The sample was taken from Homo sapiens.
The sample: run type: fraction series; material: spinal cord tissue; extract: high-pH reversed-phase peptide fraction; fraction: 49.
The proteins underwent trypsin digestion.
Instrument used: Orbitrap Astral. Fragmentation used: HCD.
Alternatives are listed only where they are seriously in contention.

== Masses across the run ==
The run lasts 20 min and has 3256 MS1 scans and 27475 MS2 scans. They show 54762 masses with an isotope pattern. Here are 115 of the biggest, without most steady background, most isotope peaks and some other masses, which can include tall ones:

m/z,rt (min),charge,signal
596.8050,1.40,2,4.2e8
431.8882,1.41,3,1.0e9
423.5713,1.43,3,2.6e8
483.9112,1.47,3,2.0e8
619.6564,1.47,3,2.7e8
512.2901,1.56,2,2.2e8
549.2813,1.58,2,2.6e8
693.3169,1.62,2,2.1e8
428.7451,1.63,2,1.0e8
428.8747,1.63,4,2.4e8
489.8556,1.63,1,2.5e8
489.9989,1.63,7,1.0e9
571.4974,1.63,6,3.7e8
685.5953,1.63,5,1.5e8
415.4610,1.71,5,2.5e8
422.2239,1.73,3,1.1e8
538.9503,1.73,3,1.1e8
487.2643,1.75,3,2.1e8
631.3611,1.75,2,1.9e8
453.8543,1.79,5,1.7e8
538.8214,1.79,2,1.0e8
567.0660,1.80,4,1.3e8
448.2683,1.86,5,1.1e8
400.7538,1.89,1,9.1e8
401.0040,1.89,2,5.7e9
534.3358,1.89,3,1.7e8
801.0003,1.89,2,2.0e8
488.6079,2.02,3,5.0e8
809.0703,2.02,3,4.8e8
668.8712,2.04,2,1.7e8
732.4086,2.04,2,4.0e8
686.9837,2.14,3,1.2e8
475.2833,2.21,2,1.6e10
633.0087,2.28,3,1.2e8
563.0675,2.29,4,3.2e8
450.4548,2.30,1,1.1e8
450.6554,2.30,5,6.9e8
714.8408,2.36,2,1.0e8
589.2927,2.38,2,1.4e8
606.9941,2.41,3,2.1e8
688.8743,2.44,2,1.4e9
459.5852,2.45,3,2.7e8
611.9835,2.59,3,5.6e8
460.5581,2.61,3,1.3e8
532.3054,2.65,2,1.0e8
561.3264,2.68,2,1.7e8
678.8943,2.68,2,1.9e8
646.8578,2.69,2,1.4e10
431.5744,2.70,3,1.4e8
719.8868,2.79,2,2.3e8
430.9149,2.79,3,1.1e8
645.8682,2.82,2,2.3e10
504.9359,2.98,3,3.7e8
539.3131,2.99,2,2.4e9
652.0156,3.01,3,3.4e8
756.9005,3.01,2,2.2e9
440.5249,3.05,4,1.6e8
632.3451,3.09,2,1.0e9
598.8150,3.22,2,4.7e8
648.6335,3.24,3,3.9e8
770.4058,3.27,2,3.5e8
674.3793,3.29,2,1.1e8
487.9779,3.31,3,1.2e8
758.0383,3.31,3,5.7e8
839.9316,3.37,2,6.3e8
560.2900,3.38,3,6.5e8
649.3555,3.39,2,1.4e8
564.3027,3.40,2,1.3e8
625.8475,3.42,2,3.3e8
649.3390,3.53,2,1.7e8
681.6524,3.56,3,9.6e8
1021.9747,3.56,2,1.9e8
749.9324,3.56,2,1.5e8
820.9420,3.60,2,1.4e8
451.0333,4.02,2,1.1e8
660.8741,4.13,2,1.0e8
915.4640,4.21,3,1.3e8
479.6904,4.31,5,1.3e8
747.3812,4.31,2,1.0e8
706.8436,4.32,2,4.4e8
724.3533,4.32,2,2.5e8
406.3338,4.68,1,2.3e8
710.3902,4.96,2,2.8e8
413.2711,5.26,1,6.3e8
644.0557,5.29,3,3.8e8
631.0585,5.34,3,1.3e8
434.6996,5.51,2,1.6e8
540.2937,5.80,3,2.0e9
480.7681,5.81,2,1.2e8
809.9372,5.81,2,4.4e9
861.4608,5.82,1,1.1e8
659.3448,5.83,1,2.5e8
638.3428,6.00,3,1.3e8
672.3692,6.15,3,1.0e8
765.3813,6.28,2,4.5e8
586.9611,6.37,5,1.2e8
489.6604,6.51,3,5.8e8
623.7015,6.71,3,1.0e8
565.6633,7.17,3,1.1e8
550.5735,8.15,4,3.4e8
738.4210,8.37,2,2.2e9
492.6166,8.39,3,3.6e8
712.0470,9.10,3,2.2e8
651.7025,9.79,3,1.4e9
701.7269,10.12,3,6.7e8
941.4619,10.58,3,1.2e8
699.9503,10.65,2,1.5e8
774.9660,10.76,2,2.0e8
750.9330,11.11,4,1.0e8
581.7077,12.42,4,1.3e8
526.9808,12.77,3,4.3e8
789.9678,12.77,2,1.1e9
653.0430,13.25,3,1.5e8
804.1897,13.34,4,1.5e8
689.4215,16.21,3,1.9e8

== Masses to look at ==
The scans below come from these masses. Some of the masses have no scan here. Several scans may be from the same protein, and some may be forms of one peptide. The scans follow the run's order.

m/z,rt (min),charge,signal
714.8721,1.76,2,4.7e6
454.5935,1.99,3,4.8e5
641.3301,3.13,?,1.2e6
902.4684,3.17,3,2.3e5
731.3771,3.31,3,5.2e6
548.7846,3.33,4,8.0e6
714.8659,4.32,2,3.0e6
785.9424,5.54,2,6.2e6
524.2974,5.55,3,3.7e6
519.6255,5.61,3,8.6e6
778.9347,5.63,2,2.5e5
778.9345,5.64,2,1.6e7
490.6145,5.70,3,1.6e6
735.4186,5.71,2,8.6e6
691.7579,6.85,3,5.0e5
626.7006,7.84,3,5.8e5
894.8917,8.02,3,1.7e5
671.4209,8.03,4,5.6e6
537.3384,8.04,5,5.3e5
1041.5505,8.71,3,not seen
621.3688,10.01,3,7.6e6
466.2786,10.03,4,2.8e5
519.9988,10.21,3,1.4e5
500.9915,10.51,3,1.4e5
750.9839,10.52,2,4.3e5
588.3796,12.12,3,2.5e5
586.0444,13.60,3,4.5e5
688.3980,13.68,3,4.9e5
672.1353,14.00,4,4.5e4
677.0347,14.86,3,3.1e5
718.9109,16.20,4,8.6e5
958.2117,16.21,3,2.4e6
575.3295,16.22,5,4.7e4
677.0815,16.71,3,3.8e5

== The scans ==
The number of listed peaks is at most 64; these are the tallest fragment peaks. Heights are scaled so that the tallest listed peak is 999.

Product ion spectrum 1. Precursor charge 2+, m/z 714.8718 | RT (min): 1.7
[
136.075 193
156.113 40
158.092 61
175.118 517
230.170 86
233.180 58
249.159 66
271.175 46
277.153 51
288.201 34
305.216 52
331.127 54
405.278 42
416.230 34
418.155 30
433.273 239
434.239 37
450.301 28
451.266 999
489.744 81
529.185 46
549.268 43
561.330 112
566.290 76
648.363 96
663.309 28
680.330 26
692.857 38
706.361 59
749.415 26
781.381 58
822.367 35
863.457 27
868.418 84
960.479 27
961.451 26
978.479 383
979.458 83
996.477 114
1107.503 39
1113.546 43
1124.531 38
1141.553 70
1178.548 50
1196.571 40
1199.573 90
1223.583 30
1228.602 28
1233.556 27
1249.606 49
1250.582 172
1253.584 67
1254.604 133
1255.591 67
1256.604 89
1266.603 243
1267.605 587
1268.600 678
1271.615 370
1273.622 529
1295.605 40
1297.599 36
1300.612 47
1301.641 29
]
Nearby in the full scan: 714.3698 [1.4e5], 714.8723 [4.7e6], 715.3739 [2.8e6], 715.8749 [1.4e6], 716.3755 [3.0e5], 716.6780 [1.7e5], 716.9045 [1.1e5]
Fragment assignments: y1 at 175.118, y2 at 288.201, y3 at 451.266, y4 at 566.290, y5 at 680.330, y6 at 781.381, y7 at 868.418, y8 at 996.477, b1 at 433.273, b2 at 561.330, b3 at 648.363, b4 at 749.415, b5 at 863.457, b6 at 978.479, b7 at 1141.553, b8 at 1254.604, y1-NH3 at 158.092, y2-NH3 at 271.175, y3-NH3 at 434.239, y4-NH3 at 549.268, y5-NH3 at 663.309, y8-NH3 at 979.458, y8-H2O++ at 489.744, b6-H2O at 960.479, b6-NH3 at 961.451, b7-NH3 at 1124.531, a1 at 405.278, a7 at 1113.546, precursor-NH3++ at 706.361, internal YI-CO at 249.159, internal YI at 277.153, internal TND at 331.127, internal STND at 418.155, immonium Y at 136.075, intact tag at 305.216
Ranking:
#1 (+304.21)-QQSTNDYIR [very strong, 99%]

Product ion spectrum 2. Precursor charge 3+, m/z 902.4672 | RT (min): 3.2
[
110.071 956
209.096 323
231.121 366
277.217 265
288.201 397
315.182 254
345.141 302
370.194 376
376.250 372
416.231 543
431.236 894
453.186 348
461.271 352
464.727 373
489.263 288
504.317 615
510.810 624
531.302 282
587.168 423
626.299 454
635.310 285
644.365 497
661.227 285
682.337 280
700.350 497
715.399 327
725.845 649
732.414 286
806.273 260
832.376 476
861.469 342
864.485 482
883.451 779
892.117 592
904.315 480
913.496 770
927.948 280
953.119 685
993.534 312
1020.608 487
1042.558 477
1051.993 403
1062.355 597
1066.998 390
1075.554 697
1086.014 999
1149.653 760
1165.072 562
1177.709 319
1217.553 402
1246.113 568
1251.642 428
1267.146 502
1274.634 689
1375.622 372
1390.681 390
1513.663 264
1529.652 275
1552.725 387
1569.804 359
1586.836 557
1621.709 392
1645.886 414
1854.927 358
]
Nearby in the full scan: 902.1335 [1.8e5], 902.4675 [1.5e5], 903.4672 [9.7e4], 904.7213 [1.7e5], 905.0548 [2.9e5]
Fragment assignments: y2 at 288.201, y6 at 1020.608, y6++ at 510.810, y7 at 1149.653, y10 at 1586.836, y17++ at 1165.072, b1 at 376.250, b3 at 504.317, b5 at 732.414, b6 at 861.469, y10-NH3 at 1569.804, internal WHE at 453.186, immonium H at 110.071
Ranking:
#1 (+304.21)-AAGIDEQENWHEGK(+304.21)ENIR picked at isotope +1 [strong, 85%]

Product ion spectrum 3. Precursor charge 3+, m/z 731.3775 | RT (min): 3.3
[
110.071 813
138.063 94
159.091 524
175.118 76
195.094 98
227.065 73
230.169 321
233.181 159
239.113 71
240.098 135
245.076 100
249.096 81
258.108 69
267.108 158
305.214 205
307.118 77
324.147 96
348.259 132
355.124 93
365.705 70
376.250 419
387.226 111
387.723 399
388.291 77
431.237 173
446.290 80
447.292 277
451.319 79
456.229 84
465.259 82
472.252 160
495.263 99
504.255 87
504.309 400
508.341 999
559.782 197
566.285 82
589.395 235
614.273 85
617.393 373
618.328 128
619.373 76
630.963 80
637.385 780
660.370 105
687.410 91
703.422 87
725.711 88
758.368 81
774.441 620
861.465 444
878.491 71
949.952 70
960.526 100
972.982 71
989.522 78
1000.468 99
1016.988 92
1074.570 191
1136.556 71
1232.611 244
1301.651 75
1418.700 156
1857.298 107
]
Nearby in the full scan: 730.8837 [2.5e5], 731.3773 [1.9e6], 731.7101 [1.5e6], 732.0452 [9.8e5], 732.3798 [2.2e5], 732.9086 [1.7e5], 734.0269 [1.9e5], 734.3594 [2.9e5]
Fragment assignments: y1 at 451.319, y2 at 508.341, y3 at 637.385, y4 at 774.441, y4++ at 387.723, y5 at 960.526, y6 at 1074.570, b1 at 376.250, b2 at 447.292, b3 at 504.309, b4 at 617.393, b6 at 861.465, b7 at 989.522, b9 at 1232.611, b10 at 1418.700, y3-H2O at 619.373, y5-NH3++ at 472.252, a1 at 348.259, a4 at 589.395, precursor-NH3+++ at 725.711, internal DE-H2O at 227.065, internal HE-CO at 239.113, internal EQ-H2O at 240.098, internal DE at 245.076, internal HE-H2O at 249.096, internal EQ at 258.108, internal HE at 267.108, internal WH at 324.147, immonium H at 110.071, immonium W at 159.091, intact tag at 305.214
Ranking:
#1 (+304.21)-AAGIDEQENWHEGK(+304.21) [very strong, 99%]

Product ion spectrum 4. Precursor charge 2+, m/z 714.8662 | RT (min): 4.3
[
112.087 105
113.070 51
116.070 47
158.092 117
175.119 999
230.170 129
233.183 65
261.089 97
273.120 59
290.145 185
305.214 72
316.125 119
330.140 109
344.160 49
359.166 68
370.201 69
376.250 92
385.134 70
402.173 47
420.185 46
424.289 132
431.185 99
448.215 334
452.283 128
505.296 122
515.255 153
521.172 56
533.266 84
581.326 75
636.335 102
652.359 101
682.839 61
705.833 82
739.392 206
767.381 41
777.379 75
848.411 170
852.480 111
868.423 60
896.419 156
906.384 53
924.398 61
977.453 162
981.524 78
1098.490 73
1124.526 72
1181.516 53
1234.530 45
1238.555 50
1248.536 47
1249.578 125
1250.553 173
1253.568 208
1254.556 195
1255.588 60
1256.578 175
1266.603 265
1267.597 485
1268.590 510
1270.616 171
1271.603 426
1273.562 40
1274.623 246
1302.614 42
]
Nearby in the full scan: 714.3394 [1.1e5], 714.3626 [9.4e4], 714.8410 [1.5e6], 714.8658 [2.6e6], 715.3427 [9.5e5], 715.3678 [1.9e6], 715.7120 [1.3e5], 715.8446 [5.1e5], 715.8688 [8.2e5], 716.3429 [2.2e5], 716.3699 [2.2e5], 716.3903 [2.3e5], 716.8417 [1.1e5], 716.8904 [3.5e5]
Fragment assignments: y1 at 175.119, y2 at 290.145, y4 at 448.215, y7 at 777.379, y8 at 848.411, y9 at 977.453, b1 at 452.283, b2 at 581.326, b3 at 652.359, b4 at 739.392, b5 at 852.480, b6 at 981.524, y1-NH3 at 158.092, y2-NH3 at 273.120, y3-NH3 at 330.140, y4-NH3 at 431.185, a1 at 424.289, immonium R-NH3 at 112.087, intact tag at 305.214
Ranking:
#1 (+304.21)-FEASIETGDR [very strong, 99%]

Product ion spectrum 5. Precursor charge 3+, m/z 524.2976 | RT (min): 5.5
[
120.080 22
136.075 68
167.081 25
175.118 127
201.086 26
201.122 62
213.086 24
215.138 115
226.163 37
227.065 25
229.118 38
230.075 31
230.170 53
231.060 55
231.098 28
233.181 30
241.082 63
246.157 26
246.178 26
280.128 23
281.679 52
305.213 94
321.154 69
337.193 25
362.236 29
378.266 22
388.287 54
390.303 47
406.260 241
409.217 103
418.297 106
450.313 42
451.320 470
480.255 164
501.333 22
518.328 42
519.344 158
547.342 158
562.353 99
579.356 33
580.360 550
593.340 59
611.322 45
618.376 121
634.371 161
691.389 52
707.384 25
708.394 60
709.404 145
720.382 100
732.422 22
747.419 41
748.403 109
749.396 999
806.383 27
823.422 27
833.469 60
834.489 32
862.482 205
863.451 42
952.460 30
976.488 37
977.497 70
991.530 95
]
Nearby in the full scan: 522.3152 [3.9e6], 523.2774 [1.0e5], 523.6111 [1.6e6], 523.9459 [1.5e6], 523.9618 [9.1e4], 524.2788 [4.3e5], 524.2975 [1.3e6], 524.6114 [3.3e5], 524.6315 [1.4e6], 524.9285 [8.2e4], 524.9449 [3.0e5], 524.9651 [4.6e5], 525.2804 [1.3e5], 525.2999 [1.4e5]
Fragment assignments: y1 at 451.320, y1++ at 226.163, y2 at 580.360, y3 at 709.404, b1 at 406.260, b2 at 519.344, b3 at 634.371, b4 at 749.396, b5 at 862.482, b6 at 991.530, y2-H2O at 562.353, y2-H2O++ at 281.679, y3-H2O at 691.389, b2-H2O at 501.333, a1 at 378.266, a5 at 834.489, internal ID-CO at 201.122, internal ID at 229.118, internal DD at 231.060, intact tag at 305.213
Ranking:
#1 (+304.21)-TIDDLEEK(+304.21) [very strong, 99%]
Likely interfering peptide: (+304.21)-LEAENNLAAYR [z=3] - y1 at 175.118, y3 at 409.217, y4 at 480.255, b2 at 547.342, y5 at 593.340, b3 at 618.376, y6 at 707.384, b4 at 747.419

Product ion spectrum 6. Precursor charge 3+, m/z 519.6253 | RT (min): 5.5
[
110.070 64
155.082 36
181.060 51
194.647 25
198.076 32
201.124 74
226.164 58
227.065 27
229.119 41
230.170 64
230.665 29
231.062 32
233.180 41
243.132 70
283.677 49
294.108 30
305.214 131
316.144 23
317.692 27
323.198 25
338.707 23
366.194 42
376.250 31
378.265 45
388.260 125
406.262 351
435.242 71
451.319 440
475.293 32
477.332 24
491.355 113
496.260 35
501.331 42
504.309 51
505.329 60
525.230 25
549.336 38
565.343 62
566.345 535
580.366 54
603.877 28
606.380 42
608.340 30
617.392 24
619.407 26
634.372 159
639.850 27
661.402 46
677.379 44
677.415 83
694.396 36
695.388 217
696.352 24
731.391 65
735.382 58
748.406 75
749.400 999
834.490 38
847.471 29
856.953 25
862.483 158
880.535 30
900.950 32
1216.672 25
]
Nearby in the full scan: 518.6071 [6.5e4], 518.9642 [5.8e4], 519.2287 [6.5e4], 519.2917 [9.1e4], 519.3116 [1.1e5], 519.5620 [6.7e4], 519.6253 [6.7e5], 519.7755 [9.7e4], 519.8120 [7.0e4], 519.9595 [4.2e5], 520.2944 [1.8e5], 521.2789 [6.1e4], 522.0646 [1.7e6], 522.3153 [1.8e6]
Fragment assignments: y1 at 451.319, y1++ at 226.164, y2 at 566.345, y2++ at 283.677, y3 at 695.388, b1 at 406.262, b3 at 634.372, b4 at 749.400, b5 at 862.483, y3-H2O at 677.379, b2-H2O at 501.331, b4-H2O at 731.391, a1 at 378.265, a2 at 491.355, a3 at 606.380, a5 at 834.490, internal ID-CO at 201.124, internal ID at 229.119, internal DD at 231.062, internal LE at 243.132, intact tag at 305.214
Ranking:
#1 (+304.21)-TIDDLEDK(+304.21) [very strong, 99%]

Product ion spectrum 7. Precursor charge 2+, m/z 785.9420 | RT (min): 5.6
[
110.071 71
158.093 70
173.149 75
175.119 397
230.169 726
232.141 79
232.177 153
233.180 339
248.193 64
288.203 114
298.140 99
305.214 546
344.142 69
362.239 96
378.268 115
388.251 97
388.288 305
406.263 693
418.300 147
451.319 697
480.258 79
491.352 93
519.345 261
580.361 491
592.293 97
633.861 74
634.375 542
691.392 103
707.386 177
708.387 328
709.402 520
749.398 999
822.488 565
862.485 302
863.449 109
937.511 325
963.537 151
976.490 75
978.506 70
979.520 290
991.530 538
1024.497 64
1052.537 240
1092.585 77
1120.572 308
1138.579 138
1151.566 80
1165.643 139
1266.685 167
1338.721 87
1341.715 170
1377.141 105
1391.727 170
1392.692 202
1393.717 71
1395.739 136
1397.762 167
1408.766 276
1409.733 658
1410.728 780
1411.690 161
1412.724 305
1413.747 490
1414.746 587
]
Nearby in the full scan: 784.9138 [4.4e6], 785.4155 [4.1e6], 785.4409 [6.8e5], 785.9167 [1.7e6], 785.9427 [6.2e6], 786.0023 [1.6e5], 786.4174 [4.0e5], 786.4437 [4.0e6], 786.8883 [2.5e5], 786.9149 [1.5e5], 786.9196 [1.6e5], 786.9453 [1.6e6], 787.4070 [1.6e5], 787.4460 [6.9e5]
The same neutral mass as scan 5, at another charge and at about the same time. Shared peaks include that scan's b2, b3, b4, b5, b6, y1, y2 and y3.
Fragment assignments: y1 at 451.319, y2 at 580.361, y3 at 709.402, y4 at 822.488, y5 at 937.511, y6 at 1052.537, y7 at 1165.643, b1 at 406.263, b2 at 519.345, b3 at 634.375, b4 at 749.398, b5 at 862.485, b6 at 991.530, b7 at 1120.572, y3-H2O at 691.392, a1 at 378.268, a2 at 491.352, a6 at 963.537, internal IDD at 344.142, intact tag at 305.214
Ranking:
#1 (+304.21)-TIDDLEEK(+304.21) [very strong, 99%]

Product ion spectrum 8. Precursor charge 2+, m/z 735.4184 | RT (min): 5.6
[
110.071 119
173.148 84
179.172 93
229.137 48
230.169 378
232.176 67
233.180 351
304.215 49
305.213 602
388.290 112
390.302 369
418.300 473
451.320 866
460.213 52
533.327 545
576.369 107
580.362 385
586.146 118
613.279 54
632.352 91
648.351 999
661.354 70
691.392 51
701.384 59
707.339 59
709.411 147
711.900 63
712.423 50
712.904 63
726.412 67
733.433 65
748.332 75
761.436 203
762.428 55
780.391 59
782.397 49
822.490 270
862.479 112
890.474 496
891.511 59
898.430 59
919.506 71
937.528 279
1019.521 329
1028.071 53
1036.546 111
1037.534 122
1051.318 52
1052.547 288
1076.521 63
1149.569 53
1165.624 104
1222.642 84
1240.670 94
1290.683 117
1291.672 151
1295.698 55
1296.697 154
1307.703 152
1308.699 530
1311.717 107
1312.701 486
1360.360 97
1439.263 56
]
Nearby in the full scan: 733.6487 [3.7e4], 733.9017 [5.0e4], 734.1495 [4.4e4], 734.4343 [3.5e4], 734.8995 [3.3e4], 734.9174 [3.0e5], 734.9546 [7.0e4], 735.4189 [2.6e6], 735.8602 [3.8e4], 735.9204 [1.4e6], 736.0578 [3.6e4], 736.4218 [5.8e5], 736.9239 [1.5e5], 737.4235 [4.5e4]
Compared with scan 7, this peptide measures about 101.05 Da lighter. The peaks in common include that scan's y1, y2, y3, y4, y5 and y6. Moved by the same mass: that scan's b2 to 418.300 (b1 here), b3 to 533.327 (b2 here), b4 to 648.351 (b3 here), b5 to 761.436 (b4 here), b6 to 890.474 (b5 here).
Fragment assignments: y1 at 451.320, y2 at 580.362, y3 at 709.411, y4 at 822.490, y5 at 937.528, y6 at 1052.547, b1 at 418.300, b2 at 533.327, b3 at 648.351, b4 at 761.436, b5 at 890.474, b6 at 1019.521, y3-H2O at 691.392, y5-H2O at 919.506, a1 at 390.302, a5 at 862.479, precursor-H2O++ at 726.412, intact tag at 305.213
Ranking:
#1 (+304.21)-IDDLEEK(+304.21) [strong, 95%]

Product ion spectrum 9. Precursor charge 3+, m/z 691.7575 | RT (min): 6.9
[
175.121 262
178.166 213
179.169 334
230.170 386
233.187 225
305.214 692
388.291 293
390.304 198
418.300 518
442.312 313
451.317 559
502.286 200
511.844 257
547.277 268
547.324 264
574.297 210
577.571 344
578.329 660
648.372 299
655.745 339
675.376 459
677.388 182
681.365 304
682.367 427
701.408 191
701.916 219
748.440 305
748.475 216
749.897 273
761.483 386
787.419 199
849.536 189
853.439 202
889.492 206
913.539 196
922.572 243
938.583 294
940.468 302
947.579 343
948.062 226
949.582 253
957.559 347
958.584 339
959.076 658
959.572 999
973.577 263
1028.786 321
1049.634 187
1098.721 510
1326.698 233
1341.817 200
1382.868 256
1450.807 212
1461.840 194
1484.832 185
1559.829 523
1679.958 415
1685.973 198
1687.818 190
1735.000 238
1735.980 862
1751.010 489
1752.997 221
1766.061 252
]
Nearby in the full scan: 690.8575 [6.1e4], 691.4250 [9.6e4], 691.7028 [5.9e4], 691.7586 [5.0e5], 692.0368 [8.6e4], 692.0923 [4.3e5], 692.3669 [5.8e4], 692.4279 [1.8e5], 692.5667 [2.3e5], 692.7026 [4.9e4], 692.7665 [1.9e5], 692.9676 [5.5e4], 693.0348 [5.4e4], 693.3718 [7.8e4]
Fragment assignments: y1 at 451.317, y2++ at 442.312, y4 at 1098.721, y7 at 1382.868, y8++ at 748.475, b1 at 418.300, b2 at 578.329, b4 at 748.440, b6-H2O at 957.559, a1 at 390.304, intact tag at 305.214
Ranking:
#1 (+304.21)-LC(+57.02)IGNITNK(+304.21)K(+304.21) [very strong, 99%]

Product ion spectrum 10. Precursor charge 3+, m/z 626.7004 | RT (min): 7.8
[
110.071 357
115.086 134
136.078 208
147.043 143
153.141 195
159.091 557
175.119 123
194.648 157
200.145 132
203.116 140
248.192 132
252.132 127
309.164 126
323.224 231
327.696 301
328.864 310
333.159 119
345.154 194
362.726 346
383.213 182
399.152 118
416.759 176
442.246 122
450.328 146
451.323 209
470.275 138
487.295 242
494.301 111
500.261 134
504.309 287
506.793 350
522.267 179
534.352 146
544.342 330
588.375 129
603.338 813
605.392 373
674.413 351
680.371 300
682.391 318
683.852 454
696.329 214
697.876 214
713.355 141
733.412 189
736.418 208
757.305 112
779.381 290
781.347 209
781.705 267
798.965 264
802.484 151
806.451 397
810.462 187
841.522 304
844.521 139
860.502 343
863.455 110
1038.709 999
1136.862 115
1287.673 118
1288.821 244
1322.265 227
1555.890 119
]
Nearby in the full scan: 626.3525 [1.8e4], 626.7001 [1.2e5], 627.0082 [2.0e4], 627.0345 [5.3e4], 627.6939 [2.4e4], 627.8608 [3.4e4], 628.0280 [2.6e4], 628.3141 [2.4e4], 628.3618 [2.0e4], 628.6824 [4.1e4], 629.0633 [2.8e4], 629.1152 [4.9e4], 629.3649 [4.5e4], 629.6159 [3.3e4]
Fragment assignments: y1 at 451.323, y2 at 588.375, y4 at 806.451, b2 at 504.309, b4 at 674.413, b5 at 860.502, y5-CH4SO at 841.522, immonium H at 110.071, immonium W at 159.091
Ranking:
#1 (+304.21)-QAVAWLVAM(+15.99)HK(+304.21) [very strong, 98%]

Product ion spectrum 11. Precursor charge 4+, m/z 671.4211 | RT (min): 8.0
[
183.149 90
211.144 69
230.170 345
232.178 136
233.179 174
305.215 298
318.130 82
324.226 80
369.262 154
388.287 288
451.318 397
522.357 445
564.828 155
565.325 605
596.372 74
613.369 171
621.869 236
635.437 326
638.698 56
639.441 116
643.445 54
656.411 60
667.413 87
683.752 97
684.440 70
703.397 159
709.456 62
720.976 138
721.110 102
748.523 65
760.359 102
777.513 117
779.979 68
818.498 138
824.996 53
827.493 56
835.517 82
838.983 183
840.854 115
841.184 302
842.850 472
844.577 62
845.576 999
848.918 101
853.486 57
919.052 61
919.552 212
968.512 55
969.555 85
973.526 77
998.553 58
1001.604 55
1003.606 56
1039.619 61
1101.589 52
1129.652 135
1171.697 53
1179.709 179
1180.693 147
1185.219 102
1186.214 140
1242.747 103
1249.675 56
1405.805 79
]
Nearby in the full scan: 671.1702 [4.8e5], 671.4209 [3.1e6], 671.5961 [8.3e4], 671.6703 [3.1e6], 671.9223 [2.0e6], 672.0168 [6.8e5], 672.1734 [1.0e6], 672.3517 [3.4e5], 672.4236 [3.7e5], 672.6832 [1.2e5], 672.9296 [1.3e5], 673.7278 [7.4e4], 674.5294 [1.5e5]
Fragment assignments: y1 at 451.318, y2 at 522.357, y3 at 635.437, y4 at 748.523, y5 at 845.576, y6++ at 639.441, y7++ at 720.976, y8++ at 777.513, b1++ at 369.262, b4 at 1129.652, b4++ at 565.325, b5++ at 621.869, b6 at 1405.805, b6++ at 703.397, b7++ at 919.552, b7+++ at 613.369, b10+++ at 721.110, internal PL-CO at 183.149, internal PL at 211.144, internal PLL at 324.226, internal YK(+304.21) at 596.372, internal K(+304.21)PL at 643.445, internal IYK(+304.21) at 709.456, intact tag at 305.215
Ranking:
#1 (+304.21)-K(+304.21)YNDIYK(+304.21)PLLAK(+304.21) [very strong, 99%]

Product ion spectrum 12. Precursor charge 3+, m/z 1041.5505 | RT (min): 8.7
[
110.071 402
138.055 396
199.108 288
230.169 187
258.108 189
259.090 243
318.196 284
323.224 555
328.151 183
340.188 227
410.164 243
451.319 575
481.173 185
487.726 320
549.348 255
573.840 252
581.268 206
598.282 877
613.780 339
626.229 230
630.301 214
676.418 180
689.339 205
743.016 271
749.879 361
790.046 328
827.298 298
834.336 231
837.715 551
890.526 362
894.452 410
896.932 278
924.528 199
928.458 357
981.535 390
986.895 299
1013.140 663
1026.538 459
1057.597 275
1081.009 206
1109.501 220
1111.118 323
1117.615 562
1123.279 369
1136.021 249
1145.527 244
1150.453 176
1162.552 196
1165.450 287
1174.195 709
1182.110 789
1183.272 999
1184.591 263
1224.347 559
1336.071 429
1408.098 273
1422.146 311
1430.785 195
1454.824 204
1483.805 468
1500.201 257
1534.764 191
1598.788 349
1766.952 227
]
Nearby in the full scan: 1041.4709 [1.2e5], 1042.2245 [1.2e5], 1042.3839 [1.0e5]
Fragment assignments: none made
Ranking: no confident match

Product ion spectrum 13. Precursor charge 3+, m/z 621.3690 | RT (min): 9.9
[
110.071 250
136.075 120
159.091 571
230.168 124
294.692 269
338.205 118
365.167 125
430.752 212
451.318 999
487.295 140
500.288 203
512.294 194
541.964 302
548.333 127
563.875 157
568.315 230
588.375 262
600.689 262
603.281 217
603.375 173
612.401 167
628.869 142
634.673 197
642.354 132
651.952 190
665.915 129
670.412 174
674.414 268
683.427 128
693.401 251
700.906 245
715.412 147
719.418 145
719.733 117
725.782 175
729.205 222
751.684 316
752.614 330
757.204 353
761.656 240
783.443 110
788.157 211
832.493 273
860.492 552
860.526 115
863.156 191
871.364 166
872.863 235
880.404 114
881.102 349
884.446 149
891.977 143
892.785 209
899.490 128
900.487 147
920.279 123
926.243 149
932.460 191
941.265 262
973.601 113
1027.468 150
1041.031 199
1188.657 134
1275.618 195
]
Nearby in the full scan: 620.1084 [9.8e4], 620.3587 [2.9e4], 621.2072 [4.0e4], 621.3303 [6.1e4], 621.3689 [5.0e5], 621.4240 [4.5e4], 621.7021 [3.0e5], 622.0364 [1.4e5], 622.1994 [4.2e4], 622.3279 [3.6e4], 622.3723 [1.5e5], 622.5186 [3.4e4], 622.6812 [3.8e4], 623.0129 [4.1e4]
Against scan 10, the neutral mass is about 15.99 Da lighter. The peaks in common include scan 10's b4, b5, y1 and y2.
Fragment assignments: y1 at 451.318, y2 at 588.375, y2++ at 294.692, y3 at 719.418, y10++ at 715.412, b3 at 603.375, b4 at 674.414, b5 at 860.492, a5 at 832.493, immonium H at 110.071, immonium W at 159.091
Ranking:
#1 (+304.21)-QAVAWLVAMHK(+304.21) [very strong, 99%]

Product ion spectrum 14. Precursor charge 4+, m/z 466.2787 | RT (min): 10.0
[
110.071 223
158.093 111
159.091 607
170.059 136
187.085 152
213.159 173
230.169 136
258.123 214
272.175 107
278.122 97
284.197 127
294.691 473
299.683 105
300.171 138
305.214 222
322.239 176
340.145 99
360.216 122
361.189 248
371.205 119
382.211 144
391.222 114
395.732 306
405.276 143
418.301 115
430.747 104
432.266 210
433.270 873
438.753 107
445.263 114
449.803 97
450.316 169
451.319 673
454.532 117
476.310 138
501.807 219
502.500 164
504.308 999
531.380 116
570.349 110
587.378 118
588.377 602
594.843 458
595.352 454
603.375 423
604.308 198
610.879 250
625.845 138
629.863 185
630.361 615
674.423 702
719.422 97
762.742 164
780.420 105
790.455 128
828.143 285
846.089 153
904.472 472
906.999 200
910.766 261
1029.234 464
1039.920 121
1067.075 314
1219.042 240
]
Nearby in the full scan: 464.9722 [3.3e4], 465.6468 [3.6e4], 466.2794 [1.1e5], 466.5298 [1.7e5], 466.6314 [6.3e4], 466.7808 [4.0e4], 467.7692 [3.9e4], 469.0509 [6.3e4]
The same neutral mass as scan 13, at another charge and at about the same time. The peaks in common include that scan's b3, b4, y1, y2, y2++ and y3.
Fragment assignments: y1 at 451.319, y2 at 588.377, y2++ at 294.691, y3 at 719.422, y3++ at 360.216, y4 at 790.455, y4++ at 395.732, y5++ at 445.263, y6++ at 501.807, y7++ at 594.843, y8++ at 630.361, b1 at 433.270, b2 at 504.308, b3 at 603.375, b4 at 674.423, a1 at 405.276, a2 at 476.310, internal LV at 213.159, internal AW at 258.123, internal WL-CO at 272.175, internal LVA at 284.197, internal WL at 300.171, internal AMH at 340.145, internal AWL at 371.205, immonium H at 110.071, immonium W at 159.091, intact tag at 305.214
Ranking:
#1 (+304.21)-QAVAWLVAMHK(+304.21) [very strong, 99%]

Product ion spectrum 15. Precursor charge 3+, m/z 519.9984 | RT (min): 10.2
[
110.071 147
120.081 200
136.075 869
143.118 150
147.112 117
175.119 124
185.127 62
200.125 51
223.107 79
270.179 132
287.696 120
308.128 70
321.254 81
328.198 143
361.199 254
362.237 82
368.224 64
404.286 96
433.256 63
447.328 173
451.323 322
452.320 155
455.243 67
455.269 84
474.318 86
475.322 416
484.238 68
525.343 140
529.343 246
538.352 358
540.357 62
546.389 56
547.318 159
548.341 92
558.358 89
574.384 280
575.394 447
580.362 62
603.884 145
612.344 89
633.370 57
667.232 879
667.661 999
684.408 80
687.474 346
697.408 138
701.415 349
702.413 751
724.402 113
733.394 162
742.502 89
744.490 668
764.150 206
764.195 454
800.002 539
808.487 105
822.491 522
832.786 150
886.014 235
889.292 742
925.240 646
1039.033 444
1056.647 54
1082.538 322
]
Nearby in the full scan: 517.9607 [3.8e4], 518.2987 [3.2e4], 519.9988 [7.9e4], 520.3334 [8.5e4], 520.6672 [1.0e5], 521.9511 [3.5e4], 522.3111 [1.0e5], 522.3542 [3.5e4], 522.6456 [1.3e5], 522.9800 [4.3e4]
Fragment assignments: y1 at 451.323, y2 at 538.352, y3 at 701.415, b1 at 362.237, b2 at 475.322, b3 at 574.384, b4 at 687.474, b5 at 744.490, a2 at 447.328, a3 at 546.389, internal VLG at 270.179, immonium Y at 136.075
Ranking:
#1 (+304.21)-GLVLGIYSK(+304.21) [very strong, 99%]

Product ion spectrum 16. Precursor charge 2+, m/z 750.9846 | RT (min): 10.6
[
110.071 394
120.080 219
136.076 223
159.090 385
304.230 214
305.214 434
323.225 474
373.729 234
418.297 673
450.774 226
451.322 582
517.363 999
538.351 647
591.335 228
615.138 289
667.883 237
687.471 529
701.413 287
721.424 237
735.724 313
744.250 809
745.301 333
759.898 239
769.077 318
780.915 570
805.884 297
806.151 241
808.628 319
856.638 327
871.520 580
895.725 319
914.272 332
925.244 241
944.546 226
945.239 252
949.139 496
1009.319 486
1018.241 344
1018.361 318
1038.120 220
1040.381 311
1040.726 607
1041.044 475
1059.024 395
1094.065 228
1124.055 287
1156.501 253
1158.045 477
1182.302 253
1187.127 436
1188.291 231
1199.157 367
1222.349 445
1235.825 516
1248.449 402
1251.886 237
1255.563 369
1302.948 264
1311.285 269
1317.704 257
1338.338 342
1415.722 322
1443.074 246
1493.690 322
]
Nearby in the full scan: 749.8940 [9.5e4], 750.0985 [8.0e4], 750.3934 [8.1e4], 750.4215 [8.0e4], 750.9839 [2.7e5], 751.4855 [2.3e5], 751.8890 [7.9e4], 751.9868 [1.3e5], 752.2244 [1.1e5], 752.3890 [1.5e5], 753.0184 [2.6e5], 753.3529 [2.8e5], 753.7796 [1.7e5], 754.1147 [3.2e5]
Relative to scan 15, this peptide measures about 57.02 Da lighter. Shared peaks include scan 15's y1, y2 and y3. Moved by the same mass: that scan's b2 to 418.297 (b1 here), b3 to 517.363 (b2 here), b5 to 687.471 (b4 here).
Fragment assignments: y1 at 451.322, y2 at 538.351, y3 at 701.413, y5 at 871.520, b1 at 418.297, b2 at 517.363, b4 at 687.471, immonium Y at 136.076, intact tag at 305.214
Ranking:
#1 (+304.21)-LVLGIYSK(+304.21) [very strong, 99%]

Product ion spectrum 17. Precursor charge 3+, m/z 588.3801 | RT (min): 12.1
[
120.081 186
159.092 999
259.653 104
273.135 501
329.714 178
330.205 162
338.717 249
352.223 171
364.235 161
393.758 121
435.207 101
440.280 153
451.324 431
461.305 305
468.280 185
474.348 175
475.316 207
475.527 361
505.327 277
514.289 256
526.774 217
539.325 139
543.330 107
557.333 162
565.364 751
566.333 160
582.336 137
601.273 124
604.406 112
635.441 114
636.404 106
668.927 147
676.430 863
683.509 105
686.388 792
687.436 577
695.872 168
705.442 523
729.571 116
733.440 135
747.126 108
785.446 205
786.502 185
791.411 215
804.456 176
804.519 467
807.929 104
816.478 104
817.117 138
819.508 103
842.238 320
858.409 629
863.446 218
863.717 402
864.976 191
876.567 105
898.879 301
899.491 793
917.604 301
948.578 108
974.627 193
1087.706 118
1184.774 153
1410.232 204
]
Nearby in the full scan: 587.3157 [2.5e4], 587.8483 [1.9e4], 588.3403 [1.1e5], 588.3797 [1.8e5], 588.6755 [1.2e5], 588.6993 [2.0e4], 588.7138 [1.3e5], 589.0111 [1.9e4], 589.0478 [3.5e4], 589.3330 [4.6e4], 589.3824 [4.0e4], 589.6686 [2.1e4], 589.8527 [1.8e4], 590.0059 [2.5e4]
Fragment assignments: y1 at 451.324, y3 at 676.430, y3++ at 338.717, b2 at 505.327, b3 at 604.406, b4 at 705.442, b5 at 804.519, b6 at 917.604, b7 at 974.627, b8 at 1087.706, b9 at 1184.774, y3-NH3++ at 330.205, b4-H2O at 687.436, b5-H2O at 786.502
Ranking:
#1 (+304.21)-SLVTVLGIPQK(+304.21) [very strong, 99%]

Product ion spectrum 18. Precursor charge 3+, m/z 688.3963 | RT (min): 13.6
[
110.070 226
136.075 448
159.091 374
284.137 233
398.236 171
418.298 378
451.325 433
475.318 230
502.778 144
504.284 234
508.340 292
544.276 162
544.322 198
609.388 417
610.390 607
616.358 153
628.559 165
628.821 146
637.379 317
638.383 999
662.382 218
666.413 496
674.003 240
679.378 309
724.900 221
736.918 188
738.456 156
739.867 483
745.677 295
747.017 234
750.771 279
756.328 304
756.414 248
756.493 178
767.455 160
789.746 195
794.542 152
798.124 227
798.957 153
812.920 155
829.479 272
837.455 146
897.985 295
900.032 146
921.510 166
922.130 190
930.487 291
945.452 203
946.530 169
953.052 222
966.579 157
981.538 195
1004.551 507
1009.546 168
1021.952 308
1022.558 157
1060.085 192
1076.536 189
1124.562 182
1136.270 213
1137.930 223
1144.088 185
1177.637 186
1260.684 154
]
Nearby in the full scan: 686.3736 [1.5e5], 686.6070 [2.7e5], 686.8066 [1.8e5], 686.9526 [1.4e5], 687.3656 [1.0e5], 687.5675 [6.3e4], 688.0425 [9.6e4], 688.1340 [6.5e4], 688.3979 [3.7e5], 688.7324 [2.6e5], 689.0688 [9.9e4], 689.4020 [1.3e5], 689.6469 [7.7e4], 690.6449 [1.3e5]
Fragment assignments: y1 at 451.325, y2 at 508.340, y3 at 609.388, y4 at 666.413, y5 at 829.479, b1 at 418.298, b2 at 475.318, b3 at 638.383, b5 at 921.510, b6 at 1022.558, b6-H2O at 1004.551, a3 at 610.390, immonium Y at 136.075, immonium W at 159.091
Ranking:
#1 (+304.21)-IGYPWTLVYGTGK(+304.21) [very strong, 99%]

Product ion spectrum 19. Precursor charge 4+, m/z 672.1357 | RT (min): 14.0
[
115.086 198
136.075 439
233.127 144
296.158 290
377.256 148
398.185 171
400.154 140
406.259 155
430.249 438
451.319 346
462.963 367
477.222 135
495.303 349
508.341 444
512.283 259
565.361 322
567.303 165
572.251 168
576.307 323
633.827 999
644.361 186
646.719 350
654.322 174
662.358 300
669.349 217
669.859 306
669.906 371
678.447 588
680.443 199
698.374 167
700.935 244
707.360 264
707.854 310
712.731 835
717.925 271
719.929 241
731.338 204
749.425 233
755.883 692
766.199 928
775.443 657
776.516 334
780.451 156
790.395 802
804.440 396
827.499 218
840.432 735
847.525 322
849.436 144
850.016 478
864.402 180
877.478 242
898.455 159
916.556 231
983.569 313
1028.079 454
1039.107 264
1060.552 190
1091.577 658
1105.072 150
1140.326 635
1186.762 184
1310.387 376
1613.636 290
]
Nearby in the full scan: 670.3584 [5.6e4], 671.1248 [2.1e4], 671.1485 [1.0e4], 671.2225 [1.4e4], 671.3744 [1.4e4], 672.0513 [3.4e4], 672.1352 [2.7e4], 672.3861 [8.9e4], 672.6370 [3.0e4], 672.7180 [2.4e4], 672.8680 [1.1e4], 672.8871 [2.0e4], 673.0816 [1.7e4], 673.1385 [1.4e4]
Fragment assignments: y1 at 451.319, y2 at 508.341, y4 at 678.447, b1 at 406.259, b6++ at 512.283, b7++ at 576.307, b8++ at 633.827, b9++ at 707.360, b10++ at 755.883, b13++ at 898.455, b3-H2O at 698.374, b7-H2O++ at 567.303, b11-H2O++ at 790.395, b12-NH3++ at 840.432, immonium Y at 136.075
Ranking:
#1 (+304.21)-TFYGLHQDFPSVVLVGLGK(+304.21) [very strong, 99%]

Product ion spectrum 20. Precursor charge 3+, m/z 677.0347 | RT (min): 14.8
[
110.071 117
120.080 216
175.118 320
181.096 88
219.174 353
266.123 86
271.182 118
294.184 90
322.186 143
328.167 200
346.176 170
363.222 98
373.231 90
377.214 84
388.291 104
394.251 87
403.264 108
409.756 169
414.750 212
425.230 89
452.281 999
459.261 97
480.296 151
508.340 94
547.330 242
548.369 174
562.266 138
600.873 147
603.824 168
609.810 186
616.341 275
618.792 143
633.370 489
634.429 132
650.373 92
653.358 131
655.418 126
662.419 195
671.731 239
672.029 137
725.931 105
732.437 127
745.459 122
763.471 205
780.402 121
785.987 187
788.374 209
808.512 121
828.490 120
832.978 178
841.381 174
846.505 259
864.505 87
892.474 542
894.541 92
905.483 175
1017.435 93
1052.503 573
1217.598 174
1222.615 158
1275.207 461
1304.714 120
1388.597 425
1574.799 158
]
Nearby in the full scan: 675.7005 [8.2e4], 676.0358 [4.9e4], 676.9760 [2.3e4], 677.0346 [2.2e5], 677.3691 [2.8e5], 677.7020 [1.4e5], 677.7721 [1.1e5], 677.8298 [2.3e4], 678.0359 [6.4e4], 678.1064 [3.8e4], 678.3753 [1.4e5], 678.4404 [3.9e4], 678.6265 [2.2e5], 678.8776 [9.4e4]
Fragment assignments: y1 at 175.118, y2 at 322.186, y5 at 633.370, y6 at 732.437, y7 at 892.474, y8 at 1052.503, b1 at 452.281, b3 at 662.419, b4 at 763.471, b5 at 864.505, y5-NH3 at 616.341, y13-H2O++ at 780.402, b4-H2O at 745.459, b5-H2O at 846.505, a3 at 634.429, internal PTIF at 459.261, immonium F at 120.080
Ranking:
#1 (+304.21)-FPITTLC(+57.02)C(+57.02)VPTIFR [very strong, 99%]

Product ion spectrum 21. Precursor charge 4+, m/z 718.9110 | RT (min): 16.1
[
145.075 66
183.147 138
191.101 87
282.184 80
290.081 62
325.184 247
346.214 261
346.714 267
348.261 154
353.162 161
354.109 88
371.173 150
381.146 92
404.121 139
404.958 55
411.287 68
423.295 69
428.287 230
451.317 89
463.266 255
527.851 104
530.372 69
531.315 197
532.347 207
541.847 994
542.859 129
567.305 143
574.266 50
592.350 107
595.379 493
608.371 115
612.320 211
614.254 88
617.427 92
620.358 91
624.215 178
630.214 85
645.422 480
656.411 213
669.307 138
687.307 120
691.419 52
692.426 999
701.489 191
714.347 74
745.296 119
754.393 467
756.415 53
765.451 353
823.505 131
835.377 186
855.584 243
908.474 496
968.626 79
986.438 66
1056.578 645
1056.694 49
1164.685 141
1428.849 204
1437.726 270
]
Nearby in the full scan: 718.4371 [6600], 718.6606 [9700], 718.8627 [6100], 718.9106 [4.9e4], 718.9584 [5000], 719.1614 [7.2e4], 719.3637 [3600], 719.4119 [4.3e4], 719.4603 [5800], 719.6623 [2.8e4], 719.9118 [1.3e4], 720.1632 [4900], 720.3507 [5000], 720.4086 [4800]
Fragment assignments: y1 at 451.317, y3 at 595.379, y4 at 692.426, y4++ at 346.714, y11++ at 754.393, b2 at 532.347, b3 at 645.422, a3 at 617.427, internal LAP at 282.184, internal NLP at 325.184, internal PLC(+57.02) at 371.173, internal C(+57.02)EN at 404.121, internal PLC(+57.02)ENM at 745.296
Ranking:
#1 (+304.21)-LNLPINIIGLAPLC(+57.02)ENMPSGK(+304.21) [strong, 90%]

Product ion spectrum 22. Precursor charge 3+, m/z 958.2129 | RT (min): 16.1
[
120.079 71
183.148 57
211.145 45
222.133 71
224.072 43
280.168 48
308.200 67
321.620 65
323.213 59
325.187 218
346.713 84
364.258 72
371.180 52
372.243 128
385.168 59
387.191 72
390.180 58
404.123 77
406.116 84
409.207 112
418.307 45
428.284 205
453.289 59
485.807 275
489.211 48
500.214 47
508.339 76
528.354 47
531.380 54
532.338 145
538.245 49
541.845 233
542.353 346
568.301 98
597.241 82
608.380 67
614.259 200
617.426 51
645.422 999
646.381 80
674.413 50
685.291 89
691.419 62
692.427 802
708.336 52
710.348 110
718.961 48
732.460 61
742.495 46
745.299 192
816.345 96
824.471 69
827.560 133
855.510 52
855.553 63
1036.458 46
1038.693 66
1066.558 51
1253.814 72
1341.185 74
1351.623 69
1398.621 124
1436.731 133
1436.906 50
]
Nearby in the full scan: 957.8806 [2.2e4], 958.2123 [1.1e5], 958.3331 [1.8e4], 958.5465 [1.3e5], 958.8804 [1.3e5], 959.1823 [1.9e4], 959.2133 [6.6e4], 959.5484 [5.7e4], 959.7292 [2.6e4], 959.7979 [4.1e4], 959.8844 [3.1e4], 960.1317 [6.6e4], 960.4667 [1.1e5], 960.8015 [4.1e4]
The same neutral mass as scan 21, in a different charge state and at about the same time. The peaks in common include scan 21's b2, b3, y4 and y4++.
Fragment assignments: y2 at 508.339, y4 at 692.427, y4++ at 346.713, y7 at 1066.558, y10 at 1436.731, b1 at 418.307, b2 at 532.338, b3 at 645.422, b5 at 855.553, b11 at 1436.906, y4-H2O at 674.413, y10-NH3++ at 710.348, a3 at 617.426, a5 at 827.560, internal NLP at 325.187, internal C(+57.02)EN at 404.123, internal PLC(+57.02)E at 500.214, internal PLC(+57.02)EN at 614.259, internal PLC(+57.02)ENM at 745.299
Ranking:
#1 (+304.21)-LNLPINIIGLAPLC(+57.02)ENMPSGK(+304.21) [strong, 90%]

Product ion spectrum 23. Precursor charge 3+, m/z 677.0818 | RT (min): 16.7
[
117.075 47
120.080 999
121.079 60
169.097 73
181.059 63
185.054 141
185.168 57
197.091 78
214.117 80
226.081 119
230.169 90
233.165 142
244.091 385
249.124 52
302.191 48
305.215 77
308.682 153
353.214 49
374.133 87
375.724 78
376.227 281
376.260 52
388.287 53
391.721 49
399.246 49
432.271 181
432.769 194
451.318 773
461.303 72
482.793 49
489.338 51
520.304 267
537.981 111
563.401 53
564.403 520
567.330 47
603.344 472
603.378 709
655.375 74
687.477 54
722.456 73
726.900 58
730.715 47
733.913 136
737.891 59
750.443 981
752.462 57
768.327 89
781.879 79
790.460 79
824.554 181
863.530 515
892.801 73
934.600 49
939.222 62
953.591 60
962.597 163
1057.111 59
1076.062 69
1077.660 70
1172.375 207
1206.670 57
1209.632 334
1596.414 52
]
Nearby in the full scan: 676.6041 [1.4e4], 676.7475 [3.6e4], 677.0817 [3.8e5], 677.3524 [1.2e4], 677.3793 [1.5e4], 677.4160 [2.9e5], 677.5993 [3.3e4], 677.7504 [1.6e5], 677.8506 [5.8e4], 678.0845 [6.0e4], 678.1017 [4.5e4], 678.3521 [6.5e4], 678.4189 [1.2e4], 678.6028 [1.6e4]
Fragment assignments: y1 at 451.318, y2 at 564.403, y4 at 824.554, y5 at 953.591, b2 at 489.338, b3 at 603.378, b4 at 750.443, b5 at 863.530, b6 at 962.597, a6 at 934.600, internal VN at 214.117, internal NE-H2O at 226.081, internal NE at 244.091, immonium F at 120.080, intact tag at 305.215
Ranking:
#1 (+304.21)-ALNFLVNEFLLK(+304.21) [very strong, 99%]

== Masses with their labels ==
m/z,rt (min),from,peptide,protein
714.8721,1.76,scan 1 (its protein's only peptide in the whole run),(+304.21)-QQSTNDYIR,CMTM4 (rests on one peptide)
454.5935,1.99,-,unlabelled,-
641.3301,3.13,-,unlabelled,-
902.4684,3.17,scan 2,(+304.21)-AAGIDEQENWHEGK(+304.21)ENIR picked at isotope +1,LAP3
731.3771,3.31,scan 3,(+304.21)-AAGIDEQENWHEGK(+304.21),LAP3
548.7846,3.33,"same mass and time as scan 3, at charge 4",(+304.21)-AAGIDEQENWHEGK(+304.21),LAP3
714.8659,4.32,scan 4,(+304.21)-FEASIETGDR,LAP3
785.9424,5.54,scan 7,(+304.21)-TIDDLEEK(+304.21),TPM4
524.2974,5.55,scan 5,(+304.21)-TIDDLEEK(+304.21),TPM4
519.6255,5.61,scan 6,(+304.21)-TIDDLEDK(+304.21),a variant or close relative of TPM4
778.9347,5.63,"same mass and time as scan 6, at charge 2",(+304.21)-TIDDLEDK(+304.21),a variant or close relative of TPM4
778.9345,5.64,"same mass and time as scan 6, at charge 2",(+304.21)-TIDDLEDK(+304.21),a variant or close relative of TPM4
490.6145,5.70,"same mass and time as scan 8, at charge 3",(+304.21)-IDDLEEK(+304.21),TPM4 (or a close relative)
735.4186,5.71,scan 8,(+304.21)-IDDLEEK(+304.21),TPM4 (or a close relative)
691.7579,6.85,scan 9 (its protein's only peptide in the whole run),(+304.21)-LC(+57.02)IGNITNK(+304.21)K(+304.21),NECAP1 (rests on one peptide)
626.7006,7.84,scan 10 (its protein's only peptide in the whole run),(+304.21)-QAVAWLVAM(+15.99)HK(+304.21),ZFYVE21 (rests on one peptide)
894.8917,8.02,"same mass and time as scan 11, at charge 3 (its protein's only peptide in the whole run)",(+304.21)-K(+304.21)YNDIYK(+304.21)PLLAK(+304.21),NAP1L5 (rests on one peptide)
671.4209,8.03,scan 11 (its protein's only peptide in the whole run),(+304.21)-K(+304.21)YNDIYK(+304.21)PLLAK(+304.21),NAP1L5 (rests on one peptide)
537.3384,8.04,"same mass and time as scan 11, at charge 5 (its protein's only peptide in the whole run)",(+304.21)-K(+304.21)YNDIYK(+304.21)PLLAK(+304.21),NAP1L5 (rests on one peptide)
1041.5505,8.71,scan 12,unlabelled,-
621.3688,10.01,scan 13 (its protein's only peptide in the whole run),(+304.21)-QAVAWLVAMHK(+304.21),ZFYVE21 (rests on one peptide)
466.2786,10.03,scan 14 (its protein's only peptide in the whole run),(+304.21)-QAVAWLVAMHK(+304.21),ZFYVE21 (rests on one peptide)
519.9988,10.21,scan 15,(+304.21)-GLVLGIYSK(+304.21),LAP3
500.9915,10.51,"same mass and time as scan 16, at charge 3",(+304.21)-LVLGIYSK(+304.21),LAP3
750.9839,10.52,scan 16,(+304.21)-LVLGIYSK(+304.21),LAP3
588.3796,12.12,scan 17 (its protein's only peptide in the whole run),(+304.21)-SLVTVLGIPQK(+304.21),CADM3 (rests on one peptide)
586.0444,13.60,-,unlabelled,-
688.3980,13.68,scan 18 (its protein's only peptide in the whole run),(+304.21)-IGYPWTLVYGTGK(+304.21),OXR1 (rests on one peptide)
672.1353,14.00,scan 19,(+304.21)-TFYGLHQDFPSVVLVGLGK(+304.21),LAP3
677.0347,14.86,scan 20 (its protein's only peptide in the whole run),(+304.21)-FPITTLC(+57.02)C(+57.02)VPTIFR,ACSM5 (rests on one peptide)
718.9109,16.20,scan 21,(+304.21)-LNLPINIIGLAPLC(+57.02)ENMPSGK(+304.21),LAP3
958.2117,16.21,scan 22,(+304.21)-LNLPINIIGLAPLC(+57.02)ENMPSGK(+304.21),LAP3
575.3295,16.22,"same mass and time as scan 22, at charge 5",(+304.21)-LNLPINIIGLAPLC(+57.02)ENMPSGK(+304.21),LAP3
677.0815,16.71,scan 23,(+304.21)-ALNFLVNEFLLK(+304.21),RELCH

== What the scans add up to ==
- Scans 2, 3, 4, 15, 16, 19, 21 and 22: 7 peptides of Cytosol aminopeptidase (LAP3, P28838). These scans cover residues 35-43, 85-103, 105-122, 322-342 and 419-428 of its 519 residues.
- Scans 5, 6, 7 and 8: 3 peptides of Tropomyosin alpha-4 chain (TPM4, P67936) or of its close relatives.